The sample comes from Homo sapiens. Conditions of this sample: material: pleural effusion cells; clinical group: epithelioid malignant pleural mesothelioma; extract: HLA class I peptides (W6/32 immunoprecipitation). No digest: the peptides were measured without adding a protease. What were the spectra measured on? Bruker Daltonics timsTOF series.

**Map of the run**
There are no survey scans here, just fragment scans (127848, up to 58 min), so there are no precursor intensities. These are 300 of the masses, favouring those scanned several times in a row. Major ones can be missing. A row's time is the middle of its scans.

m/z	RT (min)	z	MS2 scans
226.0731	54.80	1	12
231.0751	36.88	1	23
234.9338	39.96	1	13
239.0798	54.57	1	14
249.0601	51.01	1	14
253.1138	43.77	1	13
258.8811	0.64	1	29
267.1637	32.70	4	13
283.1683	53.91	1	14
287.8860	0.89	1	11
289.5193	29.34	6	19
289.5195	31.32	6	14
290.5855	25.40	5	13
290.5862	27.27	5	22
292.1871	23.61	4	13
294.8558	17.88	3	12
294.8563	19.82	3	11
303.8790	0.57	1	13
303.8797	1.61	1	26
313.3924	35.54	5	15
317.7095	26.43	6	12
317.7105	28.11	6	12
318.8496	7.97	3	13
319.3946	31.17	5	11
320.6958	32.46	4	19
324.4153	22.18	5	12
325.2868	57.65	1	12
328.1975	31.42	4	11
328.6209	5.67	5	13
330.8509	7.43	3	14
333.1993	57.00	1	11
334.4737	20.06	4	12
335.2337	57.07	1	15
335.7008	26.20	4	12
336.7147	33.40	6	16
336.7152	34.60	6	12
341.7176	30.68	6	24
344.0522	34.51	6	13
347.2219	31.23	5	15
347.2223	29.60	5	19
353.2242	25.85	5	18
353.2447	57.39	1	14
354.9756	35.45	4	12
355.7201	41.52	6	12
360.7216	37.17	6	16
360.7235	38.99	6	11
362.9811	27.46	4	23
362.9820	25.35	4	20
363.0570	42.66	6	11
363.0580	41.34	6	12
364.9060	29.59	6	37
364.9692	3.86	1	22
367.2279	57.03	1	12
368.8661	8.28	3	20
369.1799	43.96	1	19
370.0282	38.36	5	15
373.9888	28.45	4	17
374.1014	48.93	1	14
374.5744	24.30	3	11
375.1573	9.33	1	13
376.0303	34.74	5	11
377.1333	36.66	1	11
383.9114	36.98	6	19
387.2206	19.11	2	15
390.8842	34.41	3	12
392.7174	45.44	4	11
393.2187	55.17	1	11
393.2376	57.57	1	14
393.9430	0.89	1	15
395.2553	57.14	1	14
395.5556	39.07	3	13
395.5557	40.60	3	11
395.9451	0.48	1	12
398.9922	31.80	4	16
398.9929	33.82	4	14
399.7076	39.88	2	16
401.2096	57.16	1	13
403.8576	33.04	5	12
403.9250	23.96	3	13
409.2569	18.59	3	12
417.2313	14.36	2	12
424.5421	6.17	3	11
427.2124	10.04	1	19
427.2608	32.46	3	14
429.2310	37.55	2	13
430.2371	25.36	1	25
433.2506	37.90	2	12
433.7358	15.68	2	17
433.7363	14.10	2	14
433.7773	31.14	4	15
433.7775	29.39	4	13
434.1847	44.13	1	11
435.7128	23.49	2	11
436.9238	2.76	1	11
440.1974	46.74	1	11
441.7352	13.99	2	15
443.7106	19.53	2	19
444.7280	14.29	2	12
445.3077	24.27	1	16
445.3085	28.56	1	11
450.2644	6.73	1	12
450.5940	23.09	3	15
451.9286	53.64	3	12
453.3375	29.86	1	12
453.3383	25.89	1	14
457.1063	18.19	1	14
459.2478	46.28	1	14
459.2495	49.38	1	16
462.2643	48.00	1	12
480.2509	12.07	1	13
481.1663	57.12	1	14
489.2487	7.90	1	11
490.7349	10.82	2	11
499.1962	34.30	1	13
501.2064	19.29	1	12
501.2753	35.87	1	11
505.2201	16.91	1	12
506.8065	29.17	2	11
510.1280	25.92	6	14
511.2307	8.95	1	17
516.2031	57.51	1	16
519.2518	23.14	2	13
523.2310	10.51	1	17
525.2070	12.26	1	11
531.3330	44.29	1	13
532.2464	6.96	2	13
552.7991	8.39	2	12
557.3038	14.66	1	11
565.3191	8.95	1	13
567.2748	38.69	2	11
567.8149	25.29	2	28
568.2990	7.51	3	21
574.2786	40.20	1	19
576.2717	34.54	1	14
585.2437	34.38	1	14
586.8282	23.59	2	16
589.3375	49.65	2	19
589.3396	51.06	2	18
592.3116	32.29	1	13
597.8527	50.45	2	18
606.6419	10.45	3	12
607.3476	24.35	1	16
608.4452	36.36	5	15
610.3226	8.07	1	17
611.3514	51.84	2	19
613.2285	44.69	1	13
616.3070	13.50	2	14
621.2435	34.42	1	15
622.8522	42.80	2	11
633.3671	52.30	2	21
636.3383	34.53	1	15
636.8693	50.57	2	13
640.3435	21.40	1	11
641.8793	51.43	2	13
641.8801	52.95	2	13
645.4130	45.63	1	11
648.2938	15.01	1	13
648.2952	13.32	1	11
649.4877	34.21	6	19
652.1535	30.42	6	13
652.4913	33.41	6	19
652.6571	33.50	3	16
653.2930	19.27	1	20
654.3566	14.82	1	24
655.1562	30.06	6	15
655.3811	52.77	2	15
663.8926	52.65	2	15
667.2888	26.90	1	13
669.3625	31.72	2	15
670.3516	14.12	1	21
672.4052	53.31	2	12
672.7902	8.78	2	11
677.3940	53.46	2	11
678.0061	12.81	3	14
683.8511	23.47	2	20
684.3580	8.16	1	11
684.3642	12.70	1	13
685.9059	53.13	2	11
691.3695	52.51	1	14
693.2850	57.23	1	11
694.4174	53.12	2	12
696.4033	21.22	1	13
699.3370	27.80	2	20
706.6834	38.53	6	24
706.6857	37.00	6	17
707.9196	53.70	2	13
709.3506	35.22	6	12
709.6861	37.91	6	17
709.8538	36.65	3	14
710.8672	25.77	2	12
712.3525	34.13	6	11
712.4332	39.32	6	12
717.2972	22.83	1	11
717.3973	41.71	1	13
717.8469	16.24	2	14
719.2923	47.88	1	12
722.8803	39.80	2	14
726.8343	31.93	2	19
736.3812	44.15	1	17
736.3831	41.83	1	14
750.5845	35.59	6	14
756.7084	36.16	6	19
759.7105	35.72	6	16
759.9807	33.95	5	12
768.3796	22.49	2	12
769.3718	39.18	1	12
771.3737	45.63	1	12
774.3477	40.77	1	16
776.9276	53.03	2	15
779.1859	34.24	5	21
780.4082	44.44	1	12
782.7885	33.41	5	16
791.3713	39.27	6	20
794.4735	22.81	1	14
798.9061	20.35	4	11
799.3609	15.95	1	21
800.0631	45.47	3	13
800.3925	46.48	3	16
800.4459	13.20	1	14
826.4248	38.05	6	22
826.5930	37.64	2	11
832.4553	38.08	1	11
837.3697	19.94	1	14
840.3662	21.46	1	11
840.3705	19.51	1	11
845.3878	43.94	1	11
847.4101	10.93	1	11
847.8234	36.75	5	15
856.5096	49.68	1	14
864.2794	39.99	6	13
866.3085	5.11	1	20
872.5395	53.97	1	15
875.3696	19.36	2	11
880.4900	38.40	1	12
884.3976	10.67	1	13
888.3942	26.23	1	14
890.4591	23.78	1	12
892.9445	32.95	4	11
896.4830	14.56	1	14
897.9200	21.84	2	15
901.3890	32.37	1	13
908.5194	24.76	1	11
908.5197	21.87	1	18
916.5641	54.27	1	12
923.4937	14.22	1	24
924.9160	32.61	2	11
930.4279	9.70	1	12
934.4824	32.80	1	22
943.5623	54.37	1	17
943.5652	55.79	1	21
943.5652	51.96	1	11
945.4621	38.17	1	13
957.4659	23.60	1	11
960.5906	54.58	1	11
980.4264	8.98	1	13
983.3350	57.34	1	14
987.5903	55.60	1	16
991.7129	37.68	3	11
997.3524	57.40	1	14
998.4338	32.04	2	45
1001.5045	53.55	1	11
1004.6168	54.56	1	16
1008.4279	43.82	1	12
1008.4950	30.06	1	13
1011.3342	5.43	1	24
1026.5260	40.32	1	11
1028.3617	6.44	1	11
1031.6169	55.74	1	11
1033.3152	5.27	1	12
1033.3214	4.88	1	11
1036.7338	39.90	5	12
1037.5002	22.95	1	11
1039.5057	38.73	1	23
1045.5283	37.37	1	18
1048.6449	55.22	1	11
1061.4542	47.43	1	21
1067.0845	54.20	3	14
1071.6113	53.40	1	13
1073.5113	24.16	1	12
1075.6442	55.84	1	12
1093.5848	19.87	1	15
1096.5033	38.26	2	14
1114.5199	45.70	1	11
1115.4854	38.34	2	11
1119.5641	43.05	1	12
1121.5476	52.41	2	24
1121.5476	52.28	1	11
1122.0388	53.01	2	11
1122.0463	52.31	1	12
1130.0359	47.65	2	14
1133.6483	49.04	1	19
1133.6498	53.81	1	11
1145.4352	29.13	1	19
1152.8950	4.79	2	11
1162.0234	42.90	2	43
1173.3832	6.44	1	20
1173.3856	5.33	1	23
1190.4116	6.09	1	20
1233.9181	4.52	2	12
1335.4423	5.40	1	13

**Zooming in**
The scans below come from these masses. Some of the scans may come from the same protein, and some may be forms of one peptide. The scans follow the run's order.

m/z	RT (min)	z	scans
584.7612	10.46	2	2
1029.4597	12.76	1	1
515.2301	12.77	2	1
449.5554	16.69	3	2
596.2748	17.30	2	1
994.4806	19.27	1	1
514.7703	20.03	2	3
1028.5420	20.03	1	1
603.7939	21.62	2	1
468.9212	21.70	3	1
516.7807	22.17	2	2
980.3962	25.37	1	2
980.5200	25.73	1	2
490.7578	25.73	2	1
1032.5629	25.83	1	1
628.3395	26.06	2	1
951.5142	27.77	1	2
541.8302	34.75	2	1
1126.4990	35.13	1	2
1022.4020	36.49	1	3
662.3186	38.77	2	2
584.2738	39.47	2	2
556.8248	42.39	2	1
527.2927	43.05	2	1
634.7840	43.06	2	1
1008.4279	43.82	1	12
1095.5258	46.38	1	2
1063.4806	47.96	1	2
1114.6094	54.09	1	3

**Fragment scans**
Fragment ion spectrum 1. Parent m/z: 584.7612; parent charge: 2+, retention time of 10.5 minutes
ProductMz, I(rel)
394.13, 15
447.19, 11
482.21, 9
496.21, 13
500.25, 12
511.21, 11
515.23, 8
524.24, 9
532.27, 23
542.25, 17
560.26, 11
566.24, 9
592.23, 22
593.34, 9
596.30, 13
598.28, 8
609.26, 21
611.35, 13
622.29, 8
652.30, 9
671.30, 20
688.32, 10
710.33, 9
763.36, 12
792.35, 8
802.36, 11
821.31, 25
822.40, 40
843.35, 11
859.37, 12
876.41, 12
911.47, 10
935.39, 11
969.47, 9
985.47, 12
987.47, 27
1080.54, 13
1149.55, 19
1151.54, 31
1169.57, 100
Proposed peptide: STNSGIQNGQY
Conf.: 0.99
Alternatives: none found
Protein: E3 ubiquitin-protein ligase XIAP (XIAP, P98170)
Ion assignments:
| m/z | ion |
|---|---|
| 447.19 | b5 |
| 532.27 | a6 |
| 542.25 | b6-H2O |
| 560.26 | b6 |
| 592.23 | y5-NH3 |
| 609.26 | y5 |
| 671.30 | b7-NH3 |
| 688.32 | b7 |
| 802.36 | b8 |
| 859.37 | b9 |
| 969.47 | b10-H2O |
| 987.47 | b10 |

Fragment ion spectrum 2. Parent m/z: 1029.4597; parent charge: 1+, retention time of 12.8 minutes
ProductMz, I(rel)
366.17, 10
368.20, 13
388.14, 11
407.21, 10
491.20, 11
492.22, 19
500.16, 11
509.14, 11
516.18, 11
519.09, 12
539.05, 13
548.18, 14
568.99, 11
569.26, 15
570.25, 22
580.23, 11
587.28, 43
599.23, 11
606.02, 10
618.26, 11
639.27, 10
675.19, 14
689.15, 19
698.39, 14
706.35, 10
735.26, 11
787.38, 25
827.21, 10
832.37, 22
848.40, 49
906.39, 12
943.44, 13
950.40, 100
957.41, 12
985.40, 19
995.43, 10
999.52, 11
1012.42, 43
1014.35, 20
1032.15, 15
Proposed peptide: NESGKAFNY
Conf.: 0.90
Alternatives: none found
Protein: Zinc finger protein 813 (ZNF813, Q6ZN06) (or a close relative)
Ion assignments:
| m/z | ion |
|---|---|
| 388.14 | b4 |
| 569.26 | b6-H2O |
| 570.25 | b6-NH3 |
| 587.28 | b6 |
| 848.40 | b8 |
| 1012.42 | p-NH3 |

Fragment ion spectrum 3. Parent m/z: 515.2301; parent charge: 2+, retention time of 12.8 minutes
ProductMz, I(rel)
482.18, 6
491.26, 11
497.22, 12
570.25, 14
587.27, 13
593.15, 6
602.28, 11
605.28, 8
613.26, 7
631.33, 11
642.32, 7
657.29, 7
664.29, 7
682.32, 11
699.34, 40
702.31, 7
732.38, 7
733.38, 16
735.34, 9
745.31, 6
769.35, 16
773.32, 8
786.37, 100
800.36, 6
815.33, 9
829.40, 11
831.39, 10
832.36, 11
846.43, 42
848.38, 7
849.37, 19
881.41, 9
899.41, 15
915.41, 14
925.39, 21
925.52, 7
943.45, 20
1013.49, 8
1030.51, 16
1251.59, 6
Proposed peptide: NESGKAFNY
Conf.: 0.99
Alternatives: none found
Protein: Zinc finger protein 813 (ZNF813, Q6ZN06) (or a close relative)
Ion assignments:
| m/z | ion |
|---|---|
| 570.25 | b6-NH3 |
| 587.27 | b6 |
| 642.32 | y5 |
| 682.32 | y6-NH3 |
| 699.34 | y6 |
| 769.35 | y7-NH3 |
| 786.37 | y7 |
| 848.38 | b8 |
| 915.41 | y8 |

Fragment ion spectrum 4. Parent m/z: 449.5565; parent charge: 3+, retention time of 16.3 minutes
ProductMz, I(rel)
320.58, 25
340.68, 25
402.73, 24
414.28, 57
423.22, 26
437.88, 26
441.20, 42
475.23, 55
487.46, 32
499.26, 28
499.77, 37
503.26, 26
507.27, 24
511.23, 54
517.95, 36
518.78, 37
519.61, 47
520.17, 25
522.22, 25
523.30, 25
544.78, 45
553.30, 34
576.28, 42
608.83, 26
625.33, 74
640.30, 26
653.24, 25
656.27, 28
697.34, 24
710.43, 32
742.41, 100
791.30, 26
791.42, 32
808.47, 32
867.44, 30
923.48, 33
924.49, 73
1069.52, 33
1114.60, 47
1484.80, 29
Proposed peptide: no reliable match

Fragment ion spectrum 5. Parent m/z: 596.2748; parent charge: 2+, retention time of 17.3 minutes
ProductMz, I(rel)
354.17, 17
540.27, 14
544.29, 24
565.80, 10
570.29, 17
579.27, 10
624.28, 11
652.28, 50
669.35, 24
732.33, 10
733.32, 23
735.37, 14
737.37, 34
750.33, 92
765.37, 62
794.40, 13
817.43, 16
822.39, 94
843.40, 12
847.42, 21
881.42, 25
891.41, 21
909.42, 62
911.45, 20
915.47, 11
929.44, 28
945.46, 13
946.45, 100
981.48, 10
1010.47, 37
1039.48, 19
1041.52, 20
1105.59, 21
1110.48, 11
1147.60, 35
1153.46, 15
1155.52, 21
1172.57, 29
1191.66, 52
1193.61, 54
Proposed peptide: SMRGGYIGSTY
Conf.: 0.95
Alternatives: none found
Protein: NEDD8-conjugating enzyme Ubc12 (UBE2M, P61081)
Ion assignments:
| m/z | ion |
|---|---|
| 540.27 | y5 |
| 624.28 | a6 |
| 652.28 | b6 |
| 737.37 | a7 |
| 765.37 | b7 |
| 794.40 | a8 |
| 822.39 | b8 |
| 881.42 | a9 |
| 891.41 | b9-H2O |
| 909.42 | b9 |
| 1010.47 | b10 |

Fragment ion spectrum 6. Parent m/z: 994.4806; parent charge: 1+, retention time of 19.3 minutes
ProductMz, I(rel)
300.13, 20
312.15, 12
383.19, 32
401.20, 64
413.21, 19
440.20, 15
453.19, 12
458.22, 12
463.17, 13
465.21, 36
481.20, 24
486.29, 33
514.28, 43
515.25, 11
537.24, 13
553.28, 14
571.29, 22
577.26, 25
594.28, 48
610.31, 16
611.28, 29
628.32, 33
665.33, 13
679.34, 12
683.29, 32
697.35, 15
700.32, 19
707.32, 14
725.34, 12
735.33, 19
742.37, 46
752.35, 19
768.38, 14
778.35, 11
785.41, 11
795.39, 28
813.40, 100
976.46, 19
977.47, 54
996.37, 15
Proposed peptide: IESAIGGNAY
Conf.: 0.99
Alternatives: none found
Protein: Dynein light chain Tctex-type 1 (DYNLT1, P63172)
Ion assignments:
| m/z | ion |
|---|---|
| 300.13 | int(GGNA) |
| 401.20 | b4 |
| 481.20 | y5 |
| 486.29 | a5 |
| 514.28 | b5 |
| 577.26 | y6-NH3 |
| 594.28 | y6 |
| 610.31 | b7-H2O |
| 628.32 | b7 |
| 665.33 | y7 |
| 725.34 | b8-NH3 |
| 735.33 | y8-NH3 |
| 742.37 | b8 |
| 752.35 | y8 |
| 785.41 | a9 |
| 795.39 | b9-H2O |
| 813.40 | b9 |
| 976.46 | p-H2O |
| 977.47 | p-NH3 |

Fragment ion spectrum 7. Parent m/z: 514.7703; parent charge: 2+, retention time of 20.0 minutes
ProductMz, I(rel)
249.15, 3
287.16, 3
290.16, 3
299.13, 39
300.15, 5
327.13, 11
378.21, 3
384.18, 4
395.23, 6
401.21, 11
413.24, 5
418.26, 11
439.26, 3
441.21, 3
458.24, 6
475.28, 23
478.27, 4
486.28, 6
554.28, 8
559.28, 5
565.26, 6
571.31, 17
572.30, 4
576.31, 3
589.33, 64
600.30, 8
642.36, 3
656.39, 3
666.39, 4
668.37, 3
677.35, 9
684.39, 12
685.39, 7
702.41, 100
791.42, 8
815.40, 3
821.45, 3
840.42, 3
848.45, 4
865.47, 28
Proposed peptide: YYINGKTGL
Conf.: 0.99
Alternatives: none found
Protein: Ubiquitin carboxyl-terminal hydrolase 34 (USP34, Q70CQ2)
Ion assignments:
| m/z | ion |
|---|---|
| 287.16 | int(GKT) |
| 290.16 | y3 |
| 299.13 | a2 |
| 327.13 | b2 |
| 401.21 | int(NGKT) |
| 413.24 | int(INGK) |
| 418.26 | y4 |
| 475.28 | y5 |
| 571.31 | y6-H2O |
| 572.30 | y6-NH3 |
| 589.33 | y6 |
| 684.39 | y7-H2O |
| 685.39 | y7-NH3 |
| 702.41 | y7 |
| 840.42 | b7 |
| 848.45 | y8-NH3 |
| 865.47 | y8 |

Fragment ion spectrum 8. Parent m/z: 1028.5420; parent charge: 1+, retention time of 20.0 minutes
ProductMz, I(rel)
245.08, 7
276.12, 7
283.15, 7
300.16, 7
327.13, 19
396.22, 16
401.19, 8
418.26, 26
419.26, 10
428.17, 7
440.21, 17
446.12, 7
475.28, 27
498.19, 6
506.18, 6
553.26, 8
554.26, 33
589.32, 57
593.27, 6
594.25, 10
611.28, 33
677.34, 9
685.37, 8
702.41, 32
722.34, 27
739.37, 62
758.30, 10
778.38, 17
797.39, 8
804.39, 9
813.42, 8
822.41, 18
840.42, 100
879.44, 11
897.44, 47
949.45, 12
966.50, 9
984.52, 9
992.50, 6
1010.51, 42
Same neutral mass as scan 7, at another charge and at about the same time. Shared peaks include that scan's b2, b7, y4, y5, y6 and y7.
Proposed peptide: YYINGKTGL
Conf.: 0.99
Alternatives: none found
Protein: Ubiquitin carboxyl-terminal hydrolase 34 (USP34, Q70CQ2)
Ion assignments:
| m/z | ion |
|---|---|
| 300.16 | int(NGK) |
| 327.13 | b2 |
| 418.26 | y4 |
| 440.21 | b3 |
| 475.28 | y5 |
| 554.26 | b4 |
| 589.32 | y6 |
| 593.27 | b5-H2O |
| 594.25 | b5-NH3 |
| 611.28 | b5 |
| 685.37 | y7-NH3 |
| 702.41 | y7 |
| 722.34 | b6-NH3 |
| 739.37 | b6 |
| 822.41 | b7-H2O |
| 840.42 | b7 |
| 879.44 | b8-H2O |
| 897.44 | b8 |
| 1010.51 | p-H2O |

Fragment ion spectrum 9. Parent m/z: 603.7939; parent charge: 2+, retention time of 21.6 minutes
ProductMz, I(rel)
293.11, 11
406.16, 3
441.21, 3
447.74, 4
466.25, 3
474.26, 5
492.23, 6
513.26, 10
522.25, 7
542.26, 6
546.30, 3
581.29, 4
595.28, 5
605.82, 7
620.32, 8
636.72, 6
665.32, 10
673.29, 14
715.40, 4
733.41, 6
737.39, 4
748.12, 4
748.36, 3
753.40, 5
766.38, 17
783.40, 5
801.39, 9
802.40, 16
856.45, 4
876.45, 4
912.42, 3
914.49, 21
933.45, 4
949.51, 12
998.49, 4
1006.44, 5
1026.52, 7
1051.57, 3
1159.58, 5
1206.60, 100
Proposed peptide: YEIKMTKMY
Conf.: 0.99
Alternatives: none found
Protein: Metalloproteinase inhibitor 1 (TIMP1, P01033)
Ion assignments:
| m/z | ion |
|---|---|
| 293.11 | b2 |
| 441.21 | y3 |
| 447.74 | b7 2+ |
| 474.26 | int(IKMT) |
| 492.23 | int(MTKM) |
| 513.26 | b8 2+ |
| 522.25 | y8 2+ |
| 542.26 | y4 |
| 595.28 | p-NH3 2+ |
| 665.32 | b5 |
| 673.29 | y5 |
| 748.36 | b6-H2O |
| 766.38 | b6 |
| 783.40 | y6-H2O |
| 801.39 | y6 |
| 876.45 | b7-H2O |
| 914.49 | y7 |
| 1026.52 | y8-NH3 |

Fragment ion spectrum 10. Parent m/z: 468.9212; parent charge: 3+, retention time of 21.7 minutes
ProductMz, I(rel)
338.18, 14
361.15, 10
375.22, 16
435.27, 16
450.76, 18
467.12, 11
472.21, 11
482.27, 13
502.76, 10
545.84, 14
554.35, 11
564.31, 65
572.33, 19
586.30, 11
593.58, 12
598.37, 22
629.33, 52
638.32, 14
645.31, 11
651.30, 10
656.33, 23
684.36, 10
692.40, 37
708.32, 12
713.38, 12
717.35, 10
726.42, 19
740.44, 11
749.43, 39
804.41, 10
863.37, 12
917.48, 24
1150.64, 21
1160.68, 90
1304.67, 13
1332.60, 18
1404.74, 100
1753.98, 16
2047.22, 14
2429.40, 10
Proposed peptide: DEARLAGKELRF
Conf.: 0.99
Alternatives: none found
Protein: LIX1-like protein (LIX1L, Q8IVB5)
Ion assignments:
| m/z | ion |
|---|---|
| 338.18 | y5-NH3 2+ |
| 375.22 | y6 2+ |
| 435.27 | y3 |
| 472.21 | b4 |
| 564.31 | y4 |
| 572.33 | y10-NH3 2+ |
| 638.32 | b6-H2O |
| 656.33 | b6 |
| 692.40 | y5 |
| 749.43 | y6 |
| 1160.68 | y10 |
| 1404.74 | p |

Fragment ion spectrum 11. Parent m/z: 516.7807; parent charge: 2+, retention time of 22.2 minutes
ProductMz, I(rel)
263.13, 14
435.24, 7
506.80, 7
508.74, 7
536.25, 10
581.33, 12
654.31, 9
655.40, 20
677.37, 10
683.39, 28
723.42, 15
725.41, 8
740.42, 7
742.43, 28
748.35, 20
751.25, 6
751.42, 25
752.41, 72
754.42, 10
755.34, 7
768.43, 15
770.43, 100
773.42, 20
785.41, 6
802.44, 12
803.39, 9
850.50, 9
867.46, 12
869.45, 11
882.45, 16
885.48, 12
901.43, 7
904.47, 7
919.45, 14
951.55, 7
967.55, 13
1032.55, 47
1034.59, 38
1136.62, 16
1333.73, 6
Proposed peptide: VYGIHVTML
Conf.: 0.70
Alternatives: NGLVLAMAML - 0.10
Different peptides fit this precursor.
Protein: Transmembrane protein 250 (TMEM250, H0YL14), if the peptide is right
Ion assignments (top candidate):
| m/z | ion |
|---|---|
| 263.13 | b2 |
| 742.43 | a7 |
| 752.41 | b7-H2O |
| 770.43 | b7 |
| 901.43 | b8 |
| 1032.55 | p |

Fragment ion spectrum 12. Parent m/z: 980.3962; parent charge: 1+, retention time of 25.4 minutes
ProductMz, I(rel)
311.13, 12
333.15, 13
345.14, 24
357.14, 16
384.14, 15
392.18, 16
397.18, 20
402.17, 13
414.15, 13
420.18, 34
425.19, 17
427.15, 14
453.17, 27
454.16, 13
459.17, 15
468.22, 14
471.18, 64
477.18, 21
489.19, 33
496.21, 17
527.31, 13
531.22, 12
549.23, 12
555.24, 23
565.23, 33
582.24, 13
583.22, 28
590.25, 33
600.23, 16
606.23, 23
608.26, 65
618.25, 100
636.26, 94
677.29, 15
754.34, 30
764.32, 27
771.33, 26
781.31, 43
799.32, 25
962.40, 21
Proposed peptide: SESAGGFYY
Conf.: 0.99
Alternatives: none found
Protein: Nuclear pore complex protein Nup160 (NUP160, Q12769)
Ion assignments:
| m/z | ion |
|---|---|
| 333.15 | int(AGGF) |
| 345.14 | y2 |
| 357.14 | b4-H2O |
| 414.15 | b5-H2O |
| 471.18 | b6-H2O |
| 489.19 | b6 |
| 531.22 | y4-H2O |
| 549.23 | y4 |
| 608.26 | a7 |
| 618.25 | b7-H2O |
| 636.26 | b7 |
| 677.29 | y6 |
| 764.32 | y7 |
| 771.33 | a8 |
| 781.31 | b8-H2O |
| 799.32 | b8 |

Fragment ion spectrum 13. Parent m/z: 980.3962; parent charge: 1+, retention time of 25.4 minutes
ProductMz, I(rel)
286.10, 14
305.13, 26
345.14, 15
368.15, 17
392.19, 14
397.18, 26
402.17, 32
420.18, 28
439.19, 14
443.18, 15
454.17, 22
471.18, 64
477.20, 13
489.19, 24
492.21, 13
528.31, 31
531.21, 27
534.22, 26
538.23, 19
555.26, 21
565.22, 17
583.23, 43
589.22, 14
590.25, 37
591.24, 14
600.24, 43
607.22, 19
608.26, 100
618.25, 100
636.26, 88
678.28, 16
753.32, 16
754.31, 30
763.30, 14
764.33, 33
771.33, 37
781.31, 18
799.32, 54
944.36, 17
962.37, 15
The same precursor as scan 12 and at about the same time. The peaks in common include scan 12's b6, b7, b8 and y2.
Proposed peptide: SESAGGFYY
Conf.: 0.99
Alternatives: none found
Protein: Nuclear pore complex protein Nup160 (NUP160, Q12769)
Ion assignments:
| m/z | ion |
|---|---|
| 345.14 | y2 |
| 368.15 | int(GFY) |
| 471.18 | b6-H2O |
| 489.19 | b6 |
| 492.21 | y3 |
| 531.21 | y4-H2O |
| 608.26 | a7 |
| 618.25 | b7-H2O |
| 636.26 | b7 |
| 771.33 | a8 |
| 781.31 | b8-H2O |
| 799.32 | b8 |
| 962.37 | p-H2O |

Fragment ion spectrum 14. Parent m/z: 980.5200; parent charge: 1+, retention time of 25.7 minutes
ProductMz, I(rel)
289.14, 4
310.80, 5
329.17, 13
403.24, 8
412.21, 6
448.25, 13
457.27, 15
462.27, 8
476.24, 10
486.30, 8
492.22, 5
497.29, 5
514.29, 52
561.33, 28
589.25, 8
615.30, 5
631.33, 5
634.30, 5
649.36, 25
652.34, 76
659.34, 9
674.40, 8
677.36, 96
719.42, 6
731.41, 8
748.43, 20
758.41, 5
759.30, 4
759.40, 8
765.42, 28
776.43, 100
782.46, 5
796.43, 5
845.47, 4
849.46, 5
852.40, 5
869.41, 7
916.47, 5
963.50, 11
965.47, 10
Proposed peptide: SQIKGYVW
Conf.: 0.99
Alternatives: none found
Protein: Gamma-secretase subunit PEN-2 (PSENEN, Q9NZ42)
Ion assignments:
| m/z | ion |
|---|---|
| 329.17 | b3 |
| 448.25 | int(KGYV) |
| 457.27 | b4 |
| 462.27 | int(IKGY) |
| 486.30 | a5 |
| 514.29 | b5 |
| 649.36 | a6 |
| 652.34 | y5 |
| 659.34 | b6-H2O |
| 677.36 | b6 |
| 748.43 | a7 |
| 758.41 | b7-H2O |
| 759.40 | b7-NH3 |
| 765.42 | y6 |
| 776.43 | b7 |
| 963.50 | p-NH3 |

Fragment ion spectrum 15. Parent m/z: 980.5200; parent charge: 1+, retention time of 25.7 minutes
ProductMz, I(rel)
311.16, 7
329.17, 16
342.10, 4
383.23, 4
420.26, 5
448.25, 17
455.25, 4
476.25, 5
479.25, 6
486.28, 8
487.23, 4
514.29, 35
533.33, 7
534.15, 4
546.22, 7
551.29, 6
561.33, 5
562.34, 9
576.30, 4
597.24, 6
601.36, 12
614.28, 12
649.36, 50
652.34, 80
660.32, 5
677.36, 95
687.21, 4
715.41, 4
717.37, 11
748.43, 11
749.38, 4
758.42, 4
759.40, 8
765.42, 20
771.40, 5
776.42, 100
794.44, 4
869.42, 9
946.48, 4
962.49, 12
Same precursor as scan 14 and at about the same time. Shared peaks include scan 14's b5, b6, b7, y5 and y6.
Proposed peptide: SQIKGYVW
Conf.: 0.99
Alternatives: none found
Protein: Gamma-secretase subunit PEN-2 (PSENEN, Q9NZ42)
Ion assignments:
| m/z | ion |
|---|---|
| 448.25 | int(KGYV) |
| 514.29 | b5 |
| 649.36 | a6 |
| 652.34 | y5 |
| 677.36 | b6 |
| 748.43 | a7 |
| 758.42 | b7-H2O |
| 765.42 | y6 |
| 776.42 | b7 |
| 962.49 | p-H2O |

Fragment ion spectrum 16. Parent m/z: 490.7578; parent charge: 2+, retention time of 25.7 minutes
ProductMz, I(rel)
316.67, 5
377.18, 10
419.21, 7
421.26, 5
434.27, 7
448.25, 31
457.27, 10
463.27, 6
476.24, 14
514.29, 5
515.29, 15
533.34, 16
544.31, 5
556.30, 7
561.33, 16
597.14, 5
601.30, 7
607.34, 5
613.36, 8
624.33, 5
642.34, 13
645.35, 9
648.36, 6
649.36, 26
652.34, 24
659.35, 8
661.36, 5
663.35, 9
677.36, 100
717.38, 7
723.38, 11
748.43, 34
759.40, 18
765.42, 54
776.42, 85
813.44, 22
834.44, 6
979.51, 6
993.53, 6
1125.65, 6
Same neutral mass as scan 14, at another charge and at about the same time. Shared peaks include scan 14's b4, b5, b6, b7, y5 and y6.
Proposed peptide: SQIKGYVW
Conf.: 0.99
Alternatives: none found
Protein: Gamma-secretase subunit PEN-2 (PSENEN, Q9NZ42)
Ion assignments:
| m/z | ion |
|---|---|
| 448.25 | int(KGYV) |
| 457.27 | b4 |
| 514.29 | b5 |
| 649.36 | a6 |
| 652.34 | y5 |
| 659.35 | b6-H2O |
| 677.36 | b6 |
| 748.43 | a7 |
| 759.40 | b7-NH3 |
| 765.42 | y6 |
| 776.42 | b7 |

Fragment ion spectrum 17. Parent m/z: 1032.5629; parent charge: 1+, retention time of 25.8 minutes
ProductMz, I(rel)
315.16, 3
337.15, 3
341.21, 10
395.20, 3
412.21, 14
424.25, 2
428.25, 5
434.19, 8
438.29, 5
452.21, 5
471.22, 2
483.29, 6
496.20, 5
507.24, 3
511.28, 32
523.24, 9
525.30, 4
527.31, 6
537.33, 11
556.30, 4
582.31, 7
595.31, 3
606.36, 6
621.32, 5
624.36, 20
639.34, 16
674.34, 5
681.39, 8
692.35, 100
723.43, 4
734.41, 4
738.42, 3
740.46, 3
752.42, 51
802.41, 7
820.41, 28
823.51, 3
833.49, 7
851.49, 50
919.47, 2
Proposed peptide: IVQPVSGAVY
Conf.: 0.99
Alternatives: none found
Protein: Nuclear pore complex protein Nup160 (NUP160, Q12769)
Ion assignments:
| m/z | ion |
|---|---|
| 315.16 | int(VSGA) |
| 341.21 | b3 |
| 412.21 | int(QPVS) |
| 424.25 | int(VQPV) |
| 511.28 | int(PVSGAV) |
| 537.33 | b5 |
| 595.31 | y6 |
| 606.36 | b6-H2O |
| 624.36 | b6 |
| 674.34 | y7-H2O |
| 681.39 | b7 |
| 692.35 | y7 |
| 734.41 | b8-H2O |
| 752.42 | b8 |
| 802.41 | y8-H2O |
| 820.41 | y8 |
| 823.51 | a9 |
| 833.49 | b9-H2O |
| 851.49 | b9 |
| 919.47 | y9 |

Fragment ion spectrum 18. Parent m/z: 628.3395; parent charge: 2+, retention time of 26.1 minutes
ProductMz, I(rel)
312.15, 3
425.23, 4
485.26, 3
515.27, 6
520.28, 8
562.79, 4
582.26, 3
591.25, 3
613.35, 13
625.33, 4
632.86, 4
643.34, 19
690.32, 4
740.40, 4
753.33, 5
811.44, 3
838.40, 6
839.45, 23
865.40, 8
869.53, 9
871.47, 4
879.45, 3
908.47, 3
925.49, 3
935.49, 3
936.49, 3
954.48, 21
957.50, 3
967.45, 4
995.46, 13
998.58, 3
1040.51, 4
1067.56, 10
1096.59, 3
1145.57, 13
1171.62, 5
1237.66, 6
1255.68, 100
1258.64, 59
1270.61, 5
Proposed peptide: (ac)-SEKKQPVDLGL
Conf.: 0.95
Alternatives: none found
Protein: 26S proteasome complex subunit SEM1 (SEM1, P60896)
Ion assignments:
| m/z | ion |
|---|---|
| 312.15 | int(PVD) |
| 425.23 | int(PVDL) |
| 515.27 | b4 |
| 562.79 | b10 2+ |
| 613.35 | y6 |
| 625.33 | b5-H2O |
| 643.34 | b5 |
| 740.40 | b6 |
| 839.45 | b7 |
| 869.53 | y8 |
| 936.49 | b8-H2O |
| 954.48 | b8 |
| 1067.56 | b9 |
| 1255.68 | p |

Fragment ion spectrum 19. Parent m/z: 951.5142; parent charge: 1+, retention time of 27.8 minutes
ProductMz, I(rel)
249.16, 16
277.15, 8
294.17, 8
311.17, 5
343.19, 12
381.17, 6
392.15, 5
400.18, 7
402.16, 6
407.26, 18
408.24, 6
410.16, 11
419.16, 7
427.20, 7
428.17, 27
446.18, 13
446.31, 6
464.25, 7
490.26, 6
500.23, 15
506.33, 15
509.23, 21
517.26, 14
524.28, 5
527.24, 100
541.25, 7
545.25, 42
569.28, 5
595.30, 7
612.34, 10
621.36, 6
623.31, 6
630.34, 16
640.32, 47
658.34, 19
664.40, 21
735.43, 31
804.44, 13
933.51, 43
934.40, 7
Proposed peptide: SEAGTVLKF
Conf.: 0.99
Alternatives: none found
Protein: Semaphorin-6B (SEMA6B, Q9H3T3)
Ion assignments:
| m/z | ion |
|---|---|
| 294.17 | y2 |
| 407.26 | y3 |
| 428.17 | b5-H2O |
| 446.18 | b5 |
| 506.33 | y4 |
| 517.26 | a6 |
| 527.24 | b6-H2O |
| 545.25 | b6 |
| 630.34 | a7 |
| 640.32 | b7-H2O |
| 658.34 | b7 |
| 664.40 | y6 |
| 735.43 | y7 |

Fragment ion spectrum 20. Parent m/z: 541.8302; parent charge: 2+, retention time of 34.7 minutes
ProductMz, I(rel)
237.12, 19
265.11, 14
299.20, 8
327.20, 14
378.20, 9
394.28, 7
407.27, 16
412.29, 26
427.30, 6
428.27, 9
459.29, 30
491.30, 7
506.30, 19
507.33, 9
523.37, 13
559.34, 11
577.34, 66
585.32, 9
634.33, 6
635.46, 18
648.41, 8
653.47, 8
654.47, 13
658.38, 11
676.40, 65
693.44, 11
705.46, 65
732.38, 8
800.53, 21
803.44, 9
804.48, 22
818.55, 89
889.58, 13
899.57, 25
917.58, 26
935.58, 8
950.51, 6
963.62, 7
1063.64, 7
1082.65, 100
Proposed peptide: TYLKAVKLF
Conf.: 0.99
Alternatives: none found
Protein: Iron-responsive element-binding protein 2 (IREB2, P48200)
Ion assignments:
| m/z | ion |
|---|---|
| 237.12 | a2 |
| 265.11 | b2 |
| 299.20 | int(KAV) |
| 378.20 | b3 |
| 407.27 | y3 |
| 412.29 | int(LKAV) |
| 427.30 | int(KAVK) |
| 459.29 | b8 2+ |
| 491.30 | y8 2+ |
| 506.30 | b4 |
| 559.34 | b5-H2O |
| 577.34 | b5 |
| 648.41 | a6 |
| 658.38 | b6-H2O |
| 676.40 | b6 |
| 705.46 | y6 |
| 804.48 | b7 |
| 818.55 | y7 |
| 889.58 | a8 |
| 899.57 | b8-H2O |
| 917.58 | b8 |
| 1082.65 | p |

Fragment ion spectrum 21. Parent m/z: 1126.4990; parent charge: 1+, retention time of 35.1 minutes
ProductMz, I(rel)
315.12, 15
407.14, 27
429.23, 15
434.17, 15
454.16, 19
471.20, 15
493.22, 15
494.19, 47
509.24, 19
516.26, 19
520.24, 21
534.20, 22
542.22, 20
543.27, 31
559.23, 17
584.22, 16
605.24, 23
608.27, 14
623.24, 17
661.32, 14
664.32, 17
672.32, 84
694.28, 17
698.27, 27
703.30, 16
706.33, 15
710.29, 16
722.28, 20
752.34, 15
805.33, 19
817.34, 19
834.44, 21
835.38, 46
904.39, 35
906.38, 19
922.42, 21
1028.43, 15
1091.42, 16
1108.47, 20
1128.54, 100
Proposed peptide: SEVINEYSW
Conf.: 0.99
Alternatives: none found
Protein: Vesicle transport protein USE1 (USE1, Q9NZ43)
Ion assignments:
| m/z | ion |
|---|---|
| 407.14 | int(NEY) |
| 429.23 | b4 |
| 494.19 | int(NEYS) |
| 520.24 | int(INEY) |
| 543.27 | b5 |
| 584.22 | y4 |
| 672.32 | b6 |
| 698.27 | y5 |
| 817.34 | b7-H2O |
| 835.38 | b7 |
| 904.39 | b8-H2O |
| 922.42 | b8 |
| 1108.47 | p-H2O |

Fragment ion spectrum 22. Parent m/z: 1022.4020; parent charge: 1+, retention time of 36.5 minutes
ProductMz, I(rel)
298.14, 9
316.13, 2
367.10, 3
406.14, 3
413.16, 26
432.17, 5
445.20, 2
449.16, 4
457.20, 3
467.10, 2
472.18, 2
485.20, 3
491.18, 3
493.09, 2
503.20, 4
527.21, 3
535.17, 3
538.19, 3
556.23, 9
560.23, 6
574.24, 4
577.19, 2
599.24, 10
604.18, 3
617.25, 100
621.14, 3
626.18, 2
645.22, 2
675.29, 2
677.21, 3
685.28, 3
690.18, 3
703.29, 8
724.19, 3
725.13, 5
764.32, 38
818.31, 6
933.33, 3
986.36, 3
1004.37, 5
Proposed peptide: EEFPAEDW
Conf.: 0.99
Alternatives: none found
Protein: 26S proteasome complex subunit SEM1 (SEM1, P60896)
Ion assignments:
| m/z | ion |
|---|---|
| 298.14 | int(PAE) |
| 413.16 | int(PAED) |
| 445.20 | int(EFPA) |
| 449.16 | y3 |
| 485.20 | b4-H2O |
| 556.23 | b5-H2O |
| 574.24 | b5 |
| 599.24 | y5-H2O |
| 617.25 | y5 |
| 675.29 | a6 |
| 703.29 | b6 |
| 764.32 | y6 |
| 818.31 | b7 |

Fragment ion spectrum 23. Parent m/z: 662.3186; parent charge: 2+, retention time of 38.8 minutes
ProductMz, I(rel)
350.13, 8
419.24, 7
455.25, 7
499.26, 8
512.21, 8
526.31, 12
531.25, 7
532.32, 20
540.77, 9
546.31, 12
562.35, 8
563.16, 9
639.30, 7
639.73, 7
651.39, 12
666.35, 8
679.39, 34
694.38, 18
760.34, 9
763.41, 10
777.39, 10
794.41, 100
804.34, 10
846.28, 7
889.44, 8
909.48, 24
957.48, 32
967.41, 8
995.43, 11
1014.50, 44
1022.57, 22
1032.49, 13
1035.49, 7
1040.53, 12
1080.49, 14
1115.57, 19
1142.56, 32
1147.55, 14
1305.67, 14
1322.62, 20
Proposed peptide: RVYIFDYGQY
Conf.: 0.99
Alternatives: none found
Protein: Membrane-bound glycerophospholipid O-acyltransferase 2 (MBOAT2, Q6ZWT7)
Ion assignments:
| m/z | ion |
|---|---|
| 350.13 | y3-NH3 |
| 419.24 | b3 |
| 512.21 | y4-H2O |
| 532.32 | b4 |
| 651.39 | a5 |
| 679.39 | b5 |
| 777.39 | b6-NH3 |
| 794.41 | b6 |
| 957.48 | b7 |
| 1014.50 | b8 |
| 1142.56 | b9 |

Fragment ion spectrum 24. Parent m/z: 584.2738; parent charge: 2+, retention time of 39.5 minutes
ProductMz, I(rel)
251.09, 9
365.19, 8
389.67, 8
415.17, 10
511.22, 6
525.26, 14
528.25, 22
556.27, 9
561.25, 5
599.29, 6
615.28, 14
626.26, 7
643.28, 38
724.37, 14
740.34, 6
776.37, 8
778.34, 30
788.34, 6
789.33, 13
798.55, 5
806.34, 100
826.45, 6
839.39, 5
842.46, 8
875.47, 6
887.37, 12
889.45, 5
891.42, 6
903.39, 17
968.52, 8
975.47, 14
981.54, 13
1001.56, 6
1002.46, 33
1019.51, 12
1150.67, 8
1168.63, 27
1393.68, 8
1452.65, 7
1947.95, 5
Proposed peptide: DYLNHYPVF
Conf.: 0.99
Alternatives: none found
Protein: Semaphorin-6B (SEMA6B, Q9H3T3)
Ion assignments:
| m/z | ion |
|---|---|
| 365.19 | int(LNH) |
| 415.17 | int(NHY) |
| 528.25 | int(YLNH) |
| 615.28 | a5 |
| 626.26 | b5-NH3 |
| 643.28 | b5 |
| 776.37 | y6 |
| 778.34 | a6 |
| 788.34 | b6-H2O |
| 806.34 | b6 |
| 889.45 | y7 |
| 903.39 | b7 |
| 1002.46 | b8 |

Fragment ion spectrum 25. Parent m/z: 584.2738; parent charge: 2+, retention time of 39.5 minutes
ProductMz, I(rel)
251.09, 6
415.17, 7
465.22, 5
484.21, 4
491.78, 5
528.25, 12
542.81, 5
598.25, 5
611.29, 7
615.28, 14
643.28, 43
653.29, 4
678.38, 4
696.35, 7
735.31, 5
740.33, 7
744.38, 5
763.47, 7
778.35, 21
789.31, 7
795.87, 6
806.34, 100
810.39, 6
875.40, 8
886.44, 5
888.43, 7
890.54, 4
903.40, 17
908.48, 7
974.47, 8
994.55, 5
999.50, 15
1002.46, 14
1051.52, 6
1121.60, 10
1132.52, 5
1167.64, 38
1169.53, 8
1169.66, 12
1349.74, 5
The same precursor as scan 24 and at about the same time. Shared peaks include that scan's b5, b6, b7 and b8.
Proposed peptide: DYLNHYPVF
Conf.: 0.98
Alternatives: none found
Protein: Semaphorin-6B (SEMA6B, Q9H3T3)
Ion assignments:
| m/z | ion |
|---|---|
| 415.17 | int(NHY) |
| 528.25 | int(YLNH) |
| 615.28 | a5 |
| 643.28 | b5 |
| 778.35 | a6 |
| 789.31 | b6-NH3 |
| 806.34 | b6 |
| 875.40 | a7 |
| 903.40 | b7 |
| 974.47 | a8 |
| 1002.46 | b8 |

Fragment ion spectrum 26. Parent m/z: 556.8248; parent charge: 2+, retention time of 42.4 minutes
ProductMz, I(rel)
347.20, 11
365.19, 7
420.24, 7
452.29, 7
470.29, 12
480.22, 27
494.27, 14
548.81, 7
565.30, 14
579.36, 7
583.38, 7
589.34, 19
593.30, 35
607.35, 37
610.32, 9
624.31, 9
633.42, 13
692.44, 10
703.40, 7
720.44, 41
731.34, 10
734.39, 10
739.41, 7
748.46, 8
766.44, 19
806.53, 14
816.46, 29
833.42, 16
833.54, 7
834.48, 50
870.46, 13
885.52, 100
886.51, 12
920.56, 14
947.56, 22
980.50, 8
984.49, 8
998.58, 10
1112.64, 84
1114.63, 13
Proposed peptide: NIHDIKLLF
Conf.: 0.99
Alternatives: none found
Protein: E3 ubiquitin-protein ligase UBR4 (UBR4, Q5T4S7)
Ion assignments:
| m/z | ion |
|---|---|
| 365.19 | b3 |
| 470.29 | int(DIKL) |
| 480.22 | b4 |
| 494.27 | int(HDIK) |
| 565.30 | a5 |
| 593.30 | b5 |
| 633.42 | y5 |
| 748.46 | y6 |
| 816.46 | b7-H2O |
| 834.48 | b7 |
| 885.52 | y7 |
| 886.51 | y7 isotope |
| 947.56 | b8 |
| 998.58 | y8 |
| 1112.64 | p |

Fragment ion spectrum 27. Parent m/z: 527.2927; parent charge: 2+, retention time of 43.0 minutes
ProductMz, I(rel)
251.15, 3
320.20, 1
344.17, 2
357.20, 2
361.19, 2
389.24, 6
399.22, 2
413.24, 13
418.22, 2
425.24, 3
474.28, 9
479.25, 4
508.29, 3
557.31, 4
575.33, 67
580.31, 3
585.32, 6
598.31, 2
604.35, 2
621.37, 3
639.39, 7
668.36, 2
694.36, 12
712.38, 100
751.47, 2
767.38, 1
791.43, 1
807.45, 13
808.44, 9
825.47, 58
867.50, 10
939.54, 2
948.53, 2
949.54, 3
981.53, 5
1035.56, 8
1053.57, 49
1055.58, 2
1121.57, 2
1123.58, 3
Proposed peptide: DILHTLRW
Conf.: 0.99
Alternatives: none found
Protein: E3 ubiquitin-protein ligase UBR4 (UBR4, Q5T4S7)
Ion assignments:
| m/z | ion |
|---|---|
| 251.15 | int(LH) |
| 344.17 | y2-NH3 |
| 361.19 | y2 |
| 413.24 | y6 2+ |
| 425.24 | b7 2+ |
| 474.28 | y3 |
| 479.25 | b4 |
| 508.29 | int(HTLR) |
| 557.31 | y4-H2O |
| 575.33 | y4 |
| 580.31 | b5 |
| 712.38 | y5 |
| 807.45 | y6-H2O |
| 808.44 | y6-NH3 |
| 825.47 | y6 |
| 1053.57 | p |

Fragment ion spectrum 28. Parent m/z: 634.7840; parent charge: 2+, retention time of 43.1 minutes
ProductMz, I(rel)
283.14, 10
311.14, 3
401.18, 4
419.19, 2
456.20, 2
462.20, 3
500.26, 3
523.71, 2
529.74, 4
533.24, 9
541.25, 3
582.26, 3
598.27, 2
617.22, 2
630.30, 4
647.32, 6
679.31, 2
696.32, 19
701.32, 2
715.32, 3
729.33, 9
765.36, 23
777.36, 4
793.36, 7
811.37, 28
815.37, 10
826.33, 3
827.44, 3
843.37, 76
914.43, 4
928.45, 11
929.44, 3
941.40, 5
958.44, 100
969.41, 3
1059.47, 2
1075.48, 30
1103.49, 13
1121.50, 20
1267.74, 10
Proposed peptide: FYFDRNPYF
Conf.: 0.99
Alternatives: none found
Protein: Testis-specific Y-encoded-like protein 5 (TSPYL5, Q86VY4)
Ion assignments:
| m/z | ion |
|---|---|
| 311.14 | b2 |
| 462.20 | b7-NH3 2+ |
| 533.24 | int(FDRN) |
| 582.26 | int(YFDR) |
| 679.31 | y5-NH3 |
| 729.33 | b5 |
| 793.36 | y6-H2O |
| 811.37 | y6 |
| 815.37 | a6 |
| 843.37 | b6 |
| 941.40 | y7-NH3 |
| 958.44 | y7 |
| 1103.49 | b8 |
| 1121.50 | y8 |

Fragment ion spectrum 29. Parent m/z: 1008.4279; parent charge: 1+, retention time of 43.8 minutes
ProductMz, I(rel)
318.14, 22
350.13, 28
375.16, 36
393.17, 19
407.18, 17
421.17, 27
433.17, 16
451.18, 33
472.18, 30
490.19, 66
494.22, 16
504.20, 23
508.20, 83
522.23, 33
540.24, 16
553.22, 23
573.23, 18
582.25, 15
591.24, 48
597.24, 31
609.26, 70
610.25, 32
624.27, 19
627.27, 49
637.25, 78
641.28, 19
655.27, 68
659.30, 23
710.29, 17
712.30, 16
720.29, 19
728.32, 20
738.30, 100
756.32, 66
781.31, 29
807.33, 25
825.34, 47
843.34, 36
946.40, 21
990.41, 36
Proposed peptide: SFDTGFTSF
Conf.: 0.99
Alternatives: none found
Protein: DnaJ homolog subfamily B member 6 (DNAJB6, O75190)
Ion assignments:
| m/z | ion |
|---|---|
| 350.13 | b3 |
| 393.17 | int(GFTS) |
| 421.17 | int(FDTG) |
| 433.17 | b4-H2O |
| 451.18 | b4 |
| 490.19 | b5-H2O |
| 508.20 | b5 |
| 540.24 | y5-H2O |
| 627.27 | a6 |
| 637.25 | b6-H2O |
| 641.28 | y6-H2O |
| 655.27 | b6 |
| 659.30 | y6 |
| 728.32 | a7 |
| 738.30 | b7-H2O |
| 756.32 | b7 |
| 825.34 | b8-H2O |
| 843.34 | b8 |
| 990.41 | p-H2O |

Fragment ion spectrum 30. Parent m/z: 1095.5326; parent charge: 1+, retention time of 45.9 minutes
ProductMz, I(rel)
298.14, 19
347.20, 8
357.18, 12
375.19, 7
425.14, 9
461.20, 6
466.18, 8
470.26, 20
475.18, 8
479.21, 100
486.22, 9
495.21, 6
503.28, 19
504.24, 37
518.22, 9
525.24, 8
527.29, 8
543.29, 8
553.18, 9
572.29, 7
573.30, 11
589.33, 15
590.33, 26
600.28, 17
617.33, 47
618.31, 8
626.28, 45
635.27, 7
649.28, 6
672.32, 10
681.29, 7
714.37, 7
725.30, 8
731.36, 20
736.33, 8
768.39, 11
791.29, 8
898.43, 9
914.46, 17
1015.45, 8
Proposed peptide: IEINFPAEY
Conf.: 0.99
Alternatives: none found
Protein: Ubiquitin-conjugating enzyme E2 L3 (UBE2L3, P68036) (or a close relative)
Ion assignments:
| m/z | ion |
|---|---|
| 298.14 | int(PAE) |
| 461.20 | y4-H2O |
| 470.26 | b4 |
| 479.21 | y4 |
| 504.24 | int(EINF) |
| 589.33 | a5 |
| 617.33 | b5 |
| 626.28 | y5 |
| 714.37 | b6 |
| 768.39 | b7-NH3 |
| 914.46 | b8 |

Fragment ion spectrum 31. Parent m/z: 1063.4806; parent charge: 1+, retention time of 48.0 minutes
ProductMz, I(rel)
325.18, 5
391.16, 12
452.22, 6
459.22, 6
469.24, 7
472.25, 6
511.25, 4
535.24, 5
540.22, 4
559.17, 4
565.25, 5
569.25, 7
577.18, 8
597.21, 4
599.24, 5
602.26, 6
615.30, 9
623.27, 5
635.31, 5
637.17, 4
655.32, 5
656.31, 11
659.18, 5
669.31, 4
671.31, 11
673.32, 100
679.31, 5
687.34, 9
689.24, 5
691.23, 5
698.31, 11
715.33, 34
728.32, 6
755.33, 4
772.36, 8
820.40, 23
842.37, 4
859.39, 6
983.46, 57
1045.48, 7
Proposed peptide: NEFPNIGSW
Conf.: 0.99
Alternatives: none found
Protein: E3 ubiquitin-protein ligase UBR4 (UBR4, Q5T4S7)
Ion assignments:
| m/z | ion |
|---|---|
| 325.18 | int(PNI) |
| 391.16 | b3 |
| 469.24 | int(PNIGS) |
| 472.25 | int(FPNI) |
| 602.26 | b5 |
| 655.32 | y6-H2O |
| 656.31 | y6-NH3 |
| 673.32 | y6 |
| 687.34 | a6 |
| 698.31 | b6-NH3 |
| 715.33 | b6 |
| 755.33 | b7-NH3 |
| 772.36 | b7 |
| 820.40 | y7 |
| 842.37 | b8-NH3 |
| 859.39 | b8 |
| 1045.48 | p-H2O |

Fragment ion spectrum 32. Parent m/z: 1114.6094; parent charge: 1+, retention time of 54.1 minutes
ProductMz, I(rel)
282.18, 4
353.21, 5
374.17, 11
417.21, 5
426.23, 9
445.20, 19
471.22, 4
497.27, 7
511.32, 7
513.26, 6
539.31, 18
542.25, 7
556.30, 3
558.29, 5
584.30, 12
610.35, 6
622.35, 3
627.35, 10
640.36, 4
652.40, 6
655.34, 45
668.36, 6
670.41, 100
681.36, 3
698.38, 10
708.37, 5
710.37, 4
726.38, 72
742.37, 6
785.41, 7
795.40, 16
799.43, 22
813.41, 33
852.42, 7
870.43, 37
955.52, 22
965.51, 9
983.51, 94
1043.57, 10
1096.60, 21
Proposed peptide: APFEPLASGIL
Conf.: 0.99
Alternatives: none found
Protein: Metalloproteinase inhibitor 1 (TIMP1, P01033)
Ion assignments:
| m/z | ion |
|---|---|
| 282.18 | int(PLA) |
| 374.17 | int(PFE) |
| 417.21 | a4 |
| 426.23 | int(PLASG) |
| 445.20 | b4 |
| 471.22 | int(PFEP) |
| 539.31 | int(PLASGI) |
| 542.25 | b5 |
| 584.30 | int(PFEPL) |
| 627.35 | a6 |
| 652.40 | y7-H2O |
| 655.34 | b6 |
| 670.41 | y7 |
| 698.38 | a7 |
| 708.37 | b7-H2O |
| 726.38 | b7 |
| 785.41 | a8 |
| 795.40 | b8-H2O |
| 799.43 | y8 |
| 813.41 | b8 |
| 852.42 | b9-H2O |
| 870.43 | b9 |
| 955.52 | a10 |
| 965.51 | b10-H2O |
| 983.51 | b10 |
| 1043.57 | y10 |
| 1096.60 | p-H2O |

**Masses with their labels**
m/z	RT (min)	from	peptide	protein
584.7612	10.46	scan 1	STNSGIQNGQY	XIAP
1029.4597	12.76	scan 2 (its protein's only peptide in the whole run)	NESGKAFNY	ZNF813 (or a close relative) (rests on one peptide)
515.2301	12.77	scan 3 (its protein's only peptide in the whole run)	NESGKAFNY	ZNF813 (or a close relative) (rests on one peptide)
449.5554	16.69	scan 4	not assigned	-
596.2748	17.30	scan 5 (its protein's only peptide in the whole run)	SMRGGYIGSTY	UBE2M (rests on one peptide)
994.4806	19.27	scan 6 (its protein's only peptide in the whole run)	IESAIGGNAY	DYNLT1 (rests on one peptide)
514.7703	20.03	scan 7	YYINGKTGL	USP34
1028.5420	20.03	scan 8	YYINGKTGL	USP34
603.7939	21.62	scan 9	YEIKMTKMY	TIMP1
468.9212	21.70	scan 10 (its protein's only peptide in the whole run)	DEARLAGKELRF	LIX1L (rests on one peptide)
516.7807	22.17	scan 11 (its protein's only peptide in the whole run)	VYGIHVTML (uncertain)	TMEM250, if the peptide is right (rests on one peptide)
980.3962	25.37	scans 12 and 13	SESAGGFYY	NUP160
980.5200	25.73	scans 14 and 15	SQIKGYVW	PSENEN
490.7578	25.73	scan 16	SQIKGYVW	PSENEN
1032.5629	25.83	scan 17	IVQPVSGAVY	NUP160
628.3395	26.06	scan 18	(ac)-SEKKQPVDLGL	SEM1
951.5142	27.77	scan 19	SEAGTVLKF	SEMA6B
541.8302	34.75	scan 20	TYLKAVKLF	IREB2
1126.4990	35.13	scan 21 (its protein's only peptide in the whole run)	SEVINEYSW	USE1 (rests on one peptide)
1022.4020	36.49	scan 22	EEFPAEDW	SEM1
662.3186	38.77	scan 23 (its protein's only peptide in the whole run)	RVYIFDYGQY	MBOAT2 (rests on one peptide)
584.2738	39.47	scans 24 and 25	DYLNHYPVF	SEMA6B
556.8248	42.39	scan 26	NIHDIKLLF	UBR4
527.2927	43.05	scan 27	DILHTLRW	UBR4
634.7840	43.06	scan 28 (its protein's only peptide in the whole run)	FYFDRNPYF	TSPYL5 (rests on one peptide)
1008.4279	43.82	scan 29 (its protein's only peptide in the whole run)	SFDTGFTSF	DNAJB6 (rests on one peptide)
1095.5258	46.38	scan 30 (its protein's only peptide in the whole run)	IEINFPAEY	UBE2L3 (or a close relative) (rests on one peptide)
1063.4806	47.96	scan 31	NEFPNIGSW	UBR4
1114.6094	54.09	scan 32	APFEPLASGIL	TIMP1

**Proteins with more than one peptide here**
- Scans 9 and 32: 2 peptides of Metalloproteinase inhibitor 1 (TIMP1, P01033). These scans cover residues 2-12 and 61-69 of its 207 residues.
- Scans 12, 13 and 17: 2 peptides of Nuclear pore complex protein Nup160 (NUP160, Q12769). These scans cover residues 80-88 and 1142-1151 of its 1436 residues.
- Scans 18 and 22: 2 peptides of 26S proteasome complex subunit SEM1 (SEM1, P60896). These scans cover residues 2-12 and 20-27 of its 70 residues.
- Scans 19, 24 and 25: 2 peptides of Semaphorin-6B (SEMA6B, Q9H3T3). These scans cover residues 40-48 and 449-457 of its 888 residues.
- Scans 26, 27 and 31: 3 peptides of E3 ubiquitin-protein ligase UBR4 (UBR4, Q5T4S7). These scans cover residues 1034-1041, 1239-1247 and 4957-4965 of its 5183 residues.